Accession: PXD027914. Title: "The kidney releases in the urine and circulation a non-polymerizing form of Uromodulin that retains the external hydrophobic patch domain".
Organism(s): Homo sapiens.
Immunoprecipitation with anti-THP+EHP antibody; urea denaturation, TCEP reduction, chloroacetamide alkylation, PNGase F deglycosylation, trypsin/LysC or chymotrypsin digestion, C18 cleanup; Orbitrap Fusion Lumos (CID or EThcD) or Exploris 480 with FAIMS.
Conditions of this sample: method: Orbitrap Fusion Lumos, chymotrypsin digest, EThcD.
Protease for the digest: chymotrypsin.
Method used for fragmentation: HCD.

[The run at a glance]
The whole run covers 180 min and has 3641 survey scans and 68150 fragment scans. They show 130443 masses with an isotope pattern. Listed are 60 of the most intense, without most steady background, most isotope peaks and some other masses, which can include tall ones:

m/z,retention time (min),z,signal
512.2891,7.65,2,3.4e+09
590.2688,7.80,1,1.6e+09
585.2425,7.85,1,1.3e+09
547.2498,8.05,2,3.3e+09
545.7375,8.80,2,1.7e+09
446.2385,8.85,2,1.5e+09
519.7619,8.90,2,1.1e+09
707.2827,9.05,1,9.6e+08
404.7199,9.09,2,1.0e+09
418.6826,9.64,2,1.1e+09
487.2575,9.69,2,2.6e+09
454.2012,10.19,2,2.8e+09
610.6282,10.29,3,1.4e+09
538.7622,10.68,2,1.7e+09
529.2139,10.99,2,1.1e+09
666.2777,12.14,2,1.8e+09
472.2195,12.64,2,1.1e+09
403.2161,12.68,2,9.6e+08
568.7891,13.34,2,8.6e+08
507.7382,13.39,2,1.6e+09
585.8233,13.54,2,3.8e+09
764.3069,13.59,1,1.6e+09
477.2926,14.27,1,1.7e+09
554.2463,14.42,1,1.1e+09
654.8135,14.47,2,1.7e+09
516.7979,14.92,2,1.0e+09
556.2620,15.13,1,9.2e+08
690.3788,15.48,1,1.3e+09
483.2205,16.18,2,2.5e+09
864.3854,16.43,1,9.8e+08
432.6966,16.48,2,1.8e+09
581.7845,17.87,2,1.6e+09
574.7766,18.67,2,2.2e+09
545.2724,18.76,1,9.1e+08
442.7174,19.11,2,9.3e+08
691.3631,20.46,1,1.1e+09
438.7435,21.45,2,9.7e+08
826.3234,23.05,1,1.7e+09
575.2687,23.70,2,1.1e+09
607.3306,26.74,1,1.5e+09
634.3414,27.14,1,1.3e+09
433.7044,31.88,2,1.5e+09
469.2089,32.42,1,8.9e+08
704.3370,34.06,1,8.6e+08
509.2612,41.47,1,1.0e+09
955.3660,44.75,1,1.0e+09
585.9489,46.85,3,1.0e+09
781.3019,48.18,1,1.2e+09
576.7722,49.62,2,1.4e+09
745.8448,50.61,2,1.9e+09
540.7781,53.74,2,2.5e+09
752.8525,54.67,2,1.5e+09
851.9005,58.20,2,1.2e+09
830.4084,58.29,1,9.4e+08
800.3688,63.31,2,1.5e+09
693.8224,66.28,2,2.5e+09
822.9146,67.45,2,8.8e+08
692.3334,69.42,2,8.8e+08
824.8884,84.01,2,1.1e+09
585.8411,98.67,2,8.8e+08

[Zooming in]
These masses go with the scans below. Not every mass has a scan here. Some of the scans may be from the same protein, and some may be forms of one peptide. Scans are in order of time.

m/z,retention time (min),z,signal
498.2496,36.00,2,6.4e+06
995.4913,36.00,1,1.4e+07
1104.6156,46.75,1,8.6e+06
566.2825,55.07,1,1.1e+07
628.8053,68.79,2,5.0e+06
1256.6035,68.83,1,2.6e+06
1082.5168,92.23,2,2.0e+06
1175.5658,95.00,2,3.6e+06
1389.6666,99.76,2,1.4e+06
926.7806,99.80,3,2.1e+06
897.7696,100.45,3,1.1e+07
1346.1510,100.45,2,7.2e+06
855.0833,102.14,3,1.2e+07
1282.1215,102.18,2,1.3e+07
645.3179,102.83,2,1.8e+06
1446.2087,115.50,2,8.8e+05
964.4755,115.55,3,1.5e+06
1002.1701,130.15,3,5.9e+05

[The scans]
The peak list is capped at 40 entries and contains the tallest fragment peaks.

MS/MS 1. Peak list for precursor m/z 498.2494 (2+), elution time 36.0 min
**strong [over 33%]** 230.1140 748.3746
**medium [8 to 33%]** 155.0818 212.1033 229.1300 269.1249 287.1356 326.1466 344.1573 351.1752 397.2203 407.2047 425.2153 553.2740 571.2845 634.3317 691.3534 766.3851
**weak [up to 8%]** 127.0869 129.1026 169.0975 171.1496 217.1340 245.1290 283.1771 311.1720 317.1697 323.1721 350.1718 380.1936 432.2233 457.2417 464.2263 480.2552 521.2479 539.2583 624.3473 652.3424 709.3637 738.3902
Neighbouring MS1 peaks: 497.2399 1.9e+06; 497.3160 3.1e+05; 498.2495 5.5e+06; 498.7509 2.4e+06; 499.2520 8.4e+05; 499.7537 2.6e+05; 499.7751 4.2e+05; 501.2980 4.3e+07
What it could be:
* GGPGGVGGLGGPGG - very high
Identified fragments: 127.0869 int GP-28 | 155.0818 int GP | 212.1033 b3 | 230.1140 y3 | 269.1249 b4 | 287.1356 y4 | 311.1720 int PGGV | 326.1466 b5 | 344.1573 y5 | 397.2203 a6 | 407.2047 b6-18 | 425.2153 b6 | 457.2417 y6 | 464.2263 b7-18 | 521.2479 b8-18 | 539.2583 b8 | 571.2845 y8 | 624.3473 a9 | 634.3317 b9-18 | 652.3424 b9 | 691.3534 b10-18 | 709.3637 b10 | 738.3902 a11 | 748.3746 b11-18 | 766.3851 b11

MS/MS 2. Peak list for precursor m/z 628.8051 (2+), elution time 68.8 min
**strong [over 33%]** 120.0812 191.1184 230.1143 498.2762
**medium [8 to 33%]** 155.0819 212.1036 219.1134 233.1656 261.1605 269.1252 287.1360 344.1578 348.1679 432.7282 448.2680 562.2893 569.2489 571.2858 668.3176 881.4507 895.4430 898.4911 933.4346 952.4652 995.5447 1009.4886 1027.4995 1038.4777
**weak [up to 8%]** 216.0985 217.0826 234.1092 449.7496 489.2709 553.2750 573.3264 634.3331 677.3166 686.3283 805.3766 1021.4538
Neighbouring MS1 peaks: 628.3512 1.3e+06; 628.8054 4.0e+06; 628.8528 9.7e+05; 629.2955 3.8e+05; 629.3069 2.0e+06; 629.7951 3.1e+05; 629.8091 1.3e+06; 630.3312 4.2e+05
Compared with scan 1, this peptide measures about 261.11 Da heavier. The peaks in common include scan 1's y3, y4, y5 and y8. Moved by the same mass: scan 1's b6 to 686.3283 (b9 here), b11 to 1027.4995 (b14 here).
What it could be:
* GGFGGPGGVGGLGGPGG - high
Identified fragments: 120.0812 imm. F | 155.0819 int GP | 212.1036 y3-18 | 230.1143 y3 | 269.1252 y4-18 | 287.1360 y4 | 344.1578 y5 | 569.2489 b8-18 | 571.2858 y8 | 668.3176 b9-18 | 686.3283 b9 | 881.4507 y12 | 895.4430 b12-18 | 952.4652 b13-18 | 1009.4886 b14-18 | 1027.4995 b14

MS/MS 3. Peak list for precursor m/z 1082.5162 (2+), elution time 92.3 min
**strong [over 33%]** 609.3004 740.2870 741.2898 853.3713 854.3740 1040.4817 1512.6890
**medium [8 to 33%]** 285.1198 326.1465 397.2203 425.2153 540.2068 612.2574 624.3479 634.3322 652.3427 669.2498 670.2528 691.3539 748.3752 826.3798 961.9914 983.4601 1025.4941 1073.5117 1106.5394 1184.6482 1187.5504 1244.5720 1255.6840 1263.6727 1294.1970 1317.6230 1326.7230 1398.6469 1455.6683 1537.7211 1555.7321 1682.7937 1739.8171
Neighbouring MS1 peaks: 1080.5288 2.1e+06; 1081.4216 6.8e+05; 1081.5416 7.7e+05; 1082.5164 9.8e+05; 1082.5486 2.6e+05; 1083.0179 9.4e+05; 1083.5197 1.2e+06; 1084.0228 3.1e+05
Against scan 1, this peptide measures about 1168.53 Da heavier. Recurring here: scan 1's b5, b6 and b9. Moved by the same mass: scan 1's y3 to 1398.6469 (y15 here), y4 to 1455.6683 (y16 here), y5 to 1512.6890 (y17 here), y8 to 1739.8171 (y20 here).
What it could be:
* GGPGGVGGLGGPGGFGPGGYPGGIHE - very high
Identified fragments: 285.1198 y2 | 326.1465 b5 | 397.2203 a6 | 425.2153 b6 | 609.3004 y6 | 624.3479 a9 | 634.3322 b9-18 | 652.3427 b9 | 691.3539 b10-18 | 748.3752 b11-18 | 983.4601 y10 | 1025.4941 y24^2 | 1040.4817 y11 | 1073.5117 precursor-18^2 | 1106.5394 b15-18 | 1187.5504 y12 | 1244.5720 y13 | 1398.6469 y15 | 1455.6683 y16 | 1512.6890 y17 | 1537.7211 b20-18 | 1555.7321 b20 | 1682.7937 y19 | 1739.8171 y20

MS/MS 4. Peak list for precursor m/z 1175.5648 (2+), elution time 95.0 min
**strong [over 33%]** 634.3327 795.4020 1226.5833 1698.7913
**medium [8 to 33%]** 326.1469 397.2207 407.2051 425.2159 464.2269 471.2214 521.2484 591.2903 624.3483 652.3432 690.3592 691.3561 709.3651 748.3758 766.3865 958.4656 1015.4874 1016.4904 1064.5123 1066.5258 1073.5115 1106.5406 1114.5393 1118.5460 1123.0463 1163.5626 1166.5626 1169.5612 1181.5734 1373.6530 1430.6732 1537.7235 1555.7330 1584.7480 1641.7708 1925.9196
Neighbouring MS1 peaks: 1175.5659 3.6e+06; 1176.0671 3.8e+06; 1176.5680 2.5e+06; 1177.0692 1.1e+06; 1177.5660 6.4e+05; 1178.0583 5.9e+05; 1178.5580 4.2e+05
Compared with scan 3, this peptide measures about 186.10 Da heavier. The peaks in common include scan 3's b5, b6, b9 and b20. Moved by the same mass: scan 3's y2 to 471.2214 (y4 here), y6 to 795.4020 (y8 here), y10 to 1169.5612 (y12 here), y11 to 1226.5833 (y13 here), y12 to 1373.6530 (y14 here).
What it could be:
* GGPGGVGGLGGPGGFGPGGYPGGIHEVS - very high
Identified fragments: 326.1469 b5 | 397.2207 a6 | 407.2051 b6-18 | 425.2159 b6 | 464.2269 b7-18 | 471.2214 y4 | 521.2484 b8-18 | 591.2903 int PGGIHE | 624.3483 a9 | 634.3327 b9-18 | 652.3432 b9 | 691.3561 b10-18 | 709.3651 b10 | 748.3758 b11-18 | 766.3865 b11 | 795.4020 y8 | 958.4656 y9 | 1015.4874 y10 | 1016.4904 y10 iso1 | 1064.5123 b26-18^2 | 1073.5115 b26^2 | 1106.5406 b15-18 | 1118.5460 y26^2 | 1123.0463 b27^2 | 1163.5626 b16-18 | 1166.5626 precursor-18^2 | 1169.5612 y12 | 1181.5734 b16 | 1226.5833 y13 | 1373.6530 y14 | 1430.6732 y15 | 1537.7235 b20-18 | 1555.7330 b20 | 1584.7480 y17 | 1641.7708 y18 | 1698.7913 y19 | 1925.9196 y22

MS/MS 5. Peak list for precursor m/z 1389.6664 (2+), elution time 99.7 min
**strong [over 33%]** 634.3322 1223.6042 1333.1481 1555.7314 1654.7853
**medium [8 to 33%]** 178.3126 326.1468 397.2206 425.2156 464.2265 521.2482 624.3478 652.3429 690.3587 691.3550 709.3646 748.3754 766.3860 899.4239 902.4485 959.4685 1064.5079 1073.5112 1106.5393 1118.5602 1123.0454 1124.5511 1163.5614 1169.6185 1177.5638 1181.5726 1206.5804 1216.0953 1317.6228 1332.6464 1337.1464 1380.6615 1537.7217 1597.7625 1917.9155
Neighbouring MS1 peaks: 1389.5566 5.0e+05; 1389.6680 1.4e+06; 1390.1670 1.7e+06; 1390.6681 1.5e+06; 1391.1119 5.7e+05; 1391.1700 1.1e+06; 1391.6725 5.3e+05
Compared with scan 4, this peptide measures about 428.20 Da heavier. Recurring here: that scan's b6, b9, b10, b11, b16, b20, b26^2 and b27^2. Moved by the same mass, divided by the ion's charge: that scan's y4 to 899.4239 (y8 here), y8 to 1223.6042 (y12 here), y12 to 1597.7625 (y16 here), y13 to 1654.7853 (y17 here), y26^2 to 1332.6464 (y30^2 here).
What it could be:
* GGPGGVGGLGGPGGFGPGGYPGGIHEVSVNQS - high
Identified fragments: 326.1468 b5 | 397.2206 a6 | 425.2156 b6 | 464.2265 b7-18 | 521.2482 b8-18 | 624.3478 a9 | 634.3322 b9-18 | 652.3429 b9 | 691.3550 b10-18 | 709.3646 b10 | 748.3754 b11-18 | 766.3860 b11 | 899.4239 y8 | 902.4485 b13-18 | 959.4685 b14-18 | 1064.5079 b26-18^2 | 1073.5112 b26^2 | 1106.5393 b15-18 | 1123.0454 b27^2 | 1124.5511 b15 | 1163.5614 b16-18 | 1177.5638 y26^2 | 1181.5726 b16 | 1206.5804 y12-17 | 1216.0953 b29^2 | 1223.6042 y12 | 1332.6464 y30^2 | 1333.1481 y30^2 iso1 | 1337.1464 b31^2 | 1380.6615 precursor-18^2 | 1537.7217 b20-18 | 1555.7314 b20 | 1597.7625 y16 | 1654.7853 y17

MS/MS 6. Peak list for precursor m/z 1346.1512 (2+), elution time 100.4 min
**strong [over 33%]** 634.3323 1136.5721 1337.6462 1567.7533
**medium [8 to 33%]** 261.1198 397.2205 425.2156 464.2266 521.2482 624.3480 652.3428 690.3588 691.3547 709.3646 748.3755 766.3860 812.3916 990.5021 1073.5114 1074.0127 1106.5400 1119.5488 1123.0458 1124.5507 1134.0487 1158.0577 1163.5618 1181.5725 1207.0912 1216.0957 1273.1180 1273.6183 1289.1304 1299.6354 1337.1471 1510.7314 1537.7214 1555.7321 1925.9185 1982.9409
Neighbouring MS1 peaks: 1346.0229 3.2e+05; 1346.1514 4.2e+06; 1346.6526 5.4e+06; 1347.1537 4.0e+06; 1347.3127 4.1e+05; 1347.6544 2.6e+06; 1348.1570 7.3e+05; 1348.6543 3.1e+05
Relative to scan 5, the neutral mass is about 87.03 Da lighter. Shared peaks include scan 5's b10, b11, b15, b16, b20, b26^2, b27^2 and b29^2. Moved by the same mass, divided by the ion's charge: that scan's y8 to 812.3916 (y7 here), y12 to 1136.5721 (y11 here), y16 to 1510.7314 (y15 here), y17 to 1567.7533 (y16 here), y26^2 to 1134.0487 (y25^2 here).
What it could be:
* GGPGGVGGLGGPGGFGPGGYPGGIHEVSVNQ - high
Identified fragments: 261.1198 y2 | 397.2205 a6 | 425.2156 b6 | 464.2266 b7-18 | 521.2482 b8-18 | 624.3480 a9 | 634.3323 b9-18 | 652.3428 b9 | 691.3547 b10-18 | 709.3646 b10 | 748.3755 b11-18 | 766.3860 b11 | 812.3916 y7 | 1073.5114 b26^2 | 1074.0127 b26^2 iso1 | 1106.5400 b15-18 | 1119.5488 y11-17 | 1123.0458 b27^2 | 1124.5507 b15 | 1134.0487 y25^2 | 1136.5721 y11 | 1163.5618 b16-18 | 1181.5725 b16 | 1207.0912 b29-18^2 | 1216.0957 b29^2 | 1273.1180 b30^2 | 1273.6183 b30^2 iso1 | 1289.1304 y29^2 | 1299.6354 y12 | 1337.1471 precursor-18^2 | 1337.6462 precursor-17^2 | 1510.7314 y15 | 1537.7214 b20-18 | 1555.7321 b20 | 1567.7533 y16 | 1925.9185 y20 | 1982.9409 y21

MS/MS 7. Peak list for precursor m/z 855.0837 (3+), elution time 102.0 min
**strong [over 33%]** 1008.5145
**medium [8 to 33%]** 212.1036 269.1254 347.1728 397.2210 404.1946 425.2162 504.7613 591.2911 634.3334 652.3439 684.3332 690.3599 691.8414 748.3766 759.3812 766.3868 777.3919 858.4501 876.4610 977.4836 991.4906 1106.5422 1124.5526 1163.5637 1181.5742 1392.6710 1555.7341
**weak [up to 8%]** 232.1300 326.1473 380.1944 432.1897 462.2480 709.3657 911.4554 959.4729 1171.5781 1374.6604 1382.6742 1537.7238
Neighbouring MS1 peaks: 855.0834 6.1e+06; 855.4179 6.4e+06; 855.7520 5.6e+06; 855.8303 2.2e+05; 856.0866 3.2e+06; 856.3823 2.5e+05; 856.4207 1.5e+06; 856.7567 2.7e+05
Relative to scan 6, this peptide measures about 128.06 Da lighter. The peaks in common include that scan's b6, b9, b10, b11, b15, b16 and b20. Shifted by that mass: scan 6's y7 to 684.3332 (y6 here), y11 to 1008.5145 (y10 here), y12 to 1171.5781 (y11 here), y15 to 1382.6742 (y14 here).
What it could be:
* GGPGGVGGLGGPGGFGPGGYPGGIHEVSVN - very high
Identified fragments: 212.1036 b3 | 232.1300 y2 | 269.1254 b4 | 326.1473 b5 | 380.1944 int IHE | 397.2210 a6 | 425.2162 b6 | 462.2480 int PGGIH | 504.7613 y10^2 | 591.2911 int PGGIHE | 634.3334 b9-18 | 652.3439 b9 | 684.3332 y6 | 691.8414 y14^2 | 709.3657 b10 | 748.3766 b11-18 | 766.3868 b11 | 911.4554 y9 | 959.4729 b14-18 | 977.4836 b14 | 991.4906 y10-17 | 1008.5145 y10 | 1106.5422 b15-18 | 1124.5526 b15 | 1163.5637 b16-18 | 1171.5781 y11 | 1181.5742 b16 | 1374.6604 b19-18 | 1382.6742 y14 | 1392.6710 b19 | 1537.7238 b20-18 | 1555.7341 b20

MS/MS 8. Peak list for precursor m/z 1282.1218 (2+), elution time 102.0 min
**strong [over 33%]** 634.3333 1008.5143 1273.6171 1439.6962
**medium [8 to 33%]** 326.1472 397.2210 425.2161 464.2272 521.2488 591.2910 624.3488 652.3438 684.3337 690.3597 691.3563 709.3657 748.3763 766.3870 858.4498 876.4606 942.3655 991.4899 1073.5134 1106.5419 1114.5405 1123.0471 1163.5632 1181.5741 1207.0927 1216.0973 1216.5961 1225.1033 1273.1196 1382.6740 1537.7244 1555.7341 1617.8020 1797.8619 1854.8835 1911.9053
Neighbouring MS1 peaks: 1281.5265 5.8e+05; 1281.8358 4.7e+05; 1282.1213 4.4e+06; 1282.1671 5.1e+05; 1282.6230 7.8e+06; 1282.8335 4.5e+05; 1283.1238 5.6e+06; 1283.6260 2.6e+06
The same neutral mass as scan 7, at another charge and at about the same time. Shared peaks include scan 7's b9, b10, b11, b16, b20, y6, y10 and y14.
What it could be:
* GGPGGVGGLGGPGGFGPGGYPGGIHEVSVN - high
Identified fragments: 326.1472 b5 | 397.2210 a6 | 425.2161 b6 | 464.2272 b7-18 | 521.2488 b8-18 | 591.2910 int PGGIHE | 624.3488 a9 | 634.3333 b9-18 | 652.3438 b9 | 684.3337 y6 | 691.3563 b10-18 | 709.3657 b10 | 748.3763 b11-18 | 766.3870 b11 | 991.4899 y10-17 | 1008.5143 y10 | 1073.5134 b26^2 | 1106.5419 b15-18 | 1123.0471 b27^2 | 1163.5632 b16-18 | 1181.5741 b16 | 1207.0927 b29-18^2 | 1216.0973 b29^2 | 1216.5961 y28-17^2 | 1225.1033 y28^2 | 1273.1196 precursor-18^2 | 1273.6171 precursor-17^2 | 1382.6740 y14 | 1439.6962 y15 | 1537.7244 b20-18 | 1555.7341 b20 | 1797.8619 y19 | 1854.8835 y20 | 1911.9053 y21

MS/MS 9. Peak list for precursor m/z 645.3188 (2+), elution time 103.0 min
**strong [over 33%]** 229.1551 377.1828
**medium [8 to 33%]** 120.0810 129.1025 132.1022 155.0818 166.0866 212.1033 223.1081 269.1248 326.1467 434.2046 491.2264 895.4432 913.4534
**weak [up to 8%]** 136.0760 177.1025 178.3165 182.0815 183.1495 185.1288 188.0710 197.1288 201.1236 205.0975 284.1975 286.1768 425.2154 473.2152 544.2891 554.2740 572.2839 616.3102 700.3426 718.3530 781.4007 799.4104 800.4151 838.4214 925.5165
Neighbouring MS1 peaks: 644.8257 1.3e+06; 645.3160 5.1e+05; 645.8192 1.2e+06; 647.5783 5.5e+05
What it could be:
* FGGPGGVGGLGGPGGF - very high
Identified fragments: 120.0810 imm. F | 155.0818 int GP | 166.0866 y1 | 177.1025 a2 | 205.0975 b2 | 212.1033 int GGP | 223.1081 y2 | 269.1248 int GGPG | 377.1828 y4 | 425.2154 int PGGVGG | 434.2046 y5 | 473.2152 b6 | 491.2264 y6 | 544.2891 a7 | 554.2740 b7-18 | 572.2839 b7 | 718.3530 y9 | 781.4007 b10-18 | 799.4104 b10 | 838.4214 b11-18 | 895.4432 b12-18 | 913.4534 b12

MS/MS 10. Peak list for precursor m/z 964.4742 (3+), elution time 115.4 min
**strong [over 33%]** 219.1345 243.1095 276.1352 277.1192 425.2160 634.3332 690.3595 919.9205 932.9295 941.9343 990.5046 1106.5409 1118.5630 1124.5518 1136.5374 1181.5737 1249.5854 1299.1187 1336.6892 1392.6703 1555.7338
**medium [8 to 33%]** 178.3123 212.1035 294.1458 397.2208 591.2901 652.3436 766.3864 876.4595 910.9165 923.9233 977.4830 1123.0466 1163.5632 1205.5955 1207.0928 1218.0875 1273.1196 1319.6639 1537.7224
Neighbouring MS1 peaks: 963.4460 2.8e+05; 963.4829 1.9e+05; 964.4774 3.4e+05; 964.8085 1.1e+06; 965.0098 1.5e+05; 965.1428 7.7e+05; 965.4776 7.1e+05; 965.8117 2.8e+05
Relative to scan 5, this peptide measures about 113.08 Da heavier. The peaks in common include that scan's b6, b9, b11, b15, b16, b20 and b27^2. Moved by the same mass: scan 5's y12 to 1336.6892 (y13 here).
What it could be:
* GGPGGVGGLGGPGGFGPGGYPGGIHEVSVNQSL - high
Identified fragments: 212.1035 b3 | 219.1345 y2 | 243.1095 int NQ | 397.2208 a6 | 425.2160 b6 | 591.2901 int PGGIHE | 634.3332 b9-18 | 652.3436 b9 | 766.3864 b11 | 977.4830 b14 | 1106.5409 b15-18 | 1123.0466 b27^2 | 1124.5518 b15 | 1163.5632 b16-18 | 1181.5737 b16 | 1205.5955 y26^2 | 1207.0928 b29-18^2 | 1273.1196 b30^2 | 1319.6639 y13-17 | 1336.6892 y13 | 1392.6703 b19 | 1537.7224 b20-18 | 1555.7338 b20

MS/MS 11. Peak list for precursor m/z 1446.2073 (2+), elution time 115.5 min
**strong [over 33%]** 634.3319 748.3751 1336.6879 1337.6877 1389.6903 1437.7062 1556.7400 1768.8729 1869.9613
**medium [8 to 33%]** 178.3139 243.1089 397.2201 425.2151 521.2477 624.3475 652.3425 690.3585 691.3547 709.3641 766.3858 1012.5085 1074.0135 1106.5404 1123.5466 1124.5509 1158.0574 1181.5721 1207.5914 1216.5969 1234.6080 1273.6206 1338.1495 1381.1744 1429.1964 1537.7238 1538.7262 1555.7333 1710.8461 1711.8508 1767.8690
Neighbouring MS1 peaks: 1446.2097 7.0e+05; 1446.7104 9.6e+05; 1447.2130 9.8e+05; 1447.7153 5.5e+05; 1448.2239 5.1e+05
Same neutral mass as scan 10, at another charge and at about the same time. The peaks in common include scan 10's b6, b9, b11, b15, b16, b20 and y13.
What it could be:
* GGPGGVGGLGGPGGFGPGGYPGGIHEVSVNQSL - high
Identified fragments: 243.1089 int NQ | 397.2201 a6 | 425.2151 b6 | 521.2477 b8-18 | 624.3475 a9 | 634.3319 b9-18 | 652.3425 b9 | 691.3547 b10-18 | 709.3641 b10 | 748.3751 b11-18 | 766.3858 b11 | 1012.5085 y9 | 1106.5404 b15-18 | 1124.5509 b15 | 1181.5721 b16 | 1336.6879 y13 | 1337.6877 y13 iso1 | 1437.7062 precursor-17^2 | 1537.7238 b20-18 | 1538.7262 b20-18 iso1 | 1555.7333 b20 | 1556.7400 b20 iso1 | 1710.8461 y17 | 1711.8508 y17 iso1 | 1767.8690 y18 | 1768.8729 y18 iso1

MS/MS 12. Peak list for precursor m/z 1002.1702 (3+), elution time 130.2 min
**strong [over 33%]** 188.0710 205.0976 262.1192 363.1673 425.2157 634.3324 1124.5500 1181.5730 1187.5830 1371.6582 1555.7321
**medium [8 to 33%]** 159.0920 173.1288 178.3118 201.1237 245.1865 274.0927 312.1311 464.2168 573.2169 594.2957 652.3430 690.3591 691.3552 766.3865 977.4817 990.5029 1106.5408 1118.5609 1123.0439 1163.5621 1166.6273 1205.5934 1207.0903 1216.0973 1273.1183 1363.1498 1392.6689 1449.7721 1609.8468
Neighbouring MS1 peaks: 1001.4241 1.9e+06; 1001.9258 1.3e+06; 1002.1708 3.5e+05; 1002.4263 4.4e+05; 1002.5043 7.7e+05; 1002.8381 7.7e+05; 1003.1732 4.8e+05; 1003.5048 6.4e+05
Against scan 10, this peptide measures about 113.09 Da heavier. Shared peaks include that scan's b11, b14, b15, b16, b19, b20, b27^2 and b30^2. Moved by the same mass: scan 10's y13 to 1449.7721 (y14 here).
What it could be:
* GGPGGVGGLGGPGGFGPGGYPGGIHEVSVNQSLL - high
Identified fragments: 173.1288 int SL-28 | 201.1237 int SL | 205.0976 int GF | 245.1865 y2 | 262.1192 int GGF | 425.2157 b6 | 634.3324 b9-18 | 652.3430 b9 | 691.3552 b10-18 | 766.3865 b11 | 977.4817 b14 | 1106.5408 b15-18 | 1123.0439 b27^2 | 1124.5500 b15 | 1163.5621 b16-18 | 1181.5730 b16 | 1207.0903 b29-18^2 | 1216.0973 b29^2 | 1273.1183 b30^2 | 1371.6582 b32-18^2 | 1392.6689 b19 | 1449.7721 y14 | 1555.7321 b20

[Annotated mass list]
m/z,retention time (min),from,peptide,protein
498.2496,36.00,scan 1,GGPGGVGGLGGPGG,"KRT2 (or a close relative), a contaminant"
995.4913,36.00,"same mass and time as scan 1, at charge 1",GGPGGVGGLGGPGG,"KRT2 (or a close relative), a contaminant"
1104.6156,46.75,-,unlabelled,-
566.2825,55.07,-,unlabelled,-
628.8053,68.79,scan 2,GGFGGPGGVGGLGGPGG,"KRT2 (or a close relative), a contaminant"
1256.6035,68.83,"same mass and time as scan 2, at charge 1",GGFGGPGGVGGLGGPGG,"KRT2 (or a close relative), a contaminant"
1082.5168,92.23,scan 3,GGPGGVGGLGGPGGFGPGGYPGGIHE,"KRT2 (or a close relative), a contaminant"
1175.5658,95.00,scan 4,GGPGGVGGLGGPGGFGPGGYPGGIHEVS,"KRT2 (or a close relative), a contaminant"
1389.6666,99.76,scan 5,GGPGGVGGLGGPGGFGPGGYPGGIHEVSVNQS,"KRT2 (or a close relative), a contaminant"
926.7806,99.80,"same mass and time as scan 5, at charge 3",GGPGGVGGLGGPGGFGPGGYPGGIHEVSVNQS,"KRT2 (or a close relative), a contaminant"
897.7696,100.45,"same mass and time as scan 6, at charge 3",GGPGGVGGLGGPGGFGPGGYPGGIHEVSVNQ,"KRT2 (or a close relative), a contaminant"
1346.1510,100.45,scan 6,GGPGGVGGLGGPGGFGPGGYPGGIHEVSVNQ,"KRT2 (or a close relative), a contaminant"
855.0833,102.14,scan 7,GGPGGVGGLGGPGGFGPGGYPGGIHEVSVN,"KRT2 (or a close relative), a contaminant"
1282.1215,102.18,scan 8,GGPGGVGGLGGPGGFGPGGYPGGIHEVSVN,"KRT2 (or a close relative), a contaminant"
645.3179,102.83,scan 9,FGGPGGVGGLGGPGGF,"KRT2 (or a close relative), a contaminant"
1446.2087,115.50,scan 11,GGPGGVGGLGGPGGFGPGGYPGGIHEVSVNQSL,"KRT2 (or a close relative), a contaminant"
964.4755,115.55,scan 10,GGPGGVGGLGGPGGFGPGGYPGGIHEVSVNQSL,"KRT2 (or a close relative), a contaminant"
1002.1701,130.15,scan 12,GGPGGVGGLGGPGGFGPGGYPGGIHEVSVNQSLL,"KRT2 (or a close relative), a contaminant"

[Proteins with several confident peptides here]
- Scans 1, 2, 3, 4, 5, 6, 7, 8, 9, 10, 11 and 12: 10 peptides of Keratin, type II cytoskeletal 2 epidermal (KRT2, P35908), a common contaminant. These scans cover residues 124-160 of its 639 residues.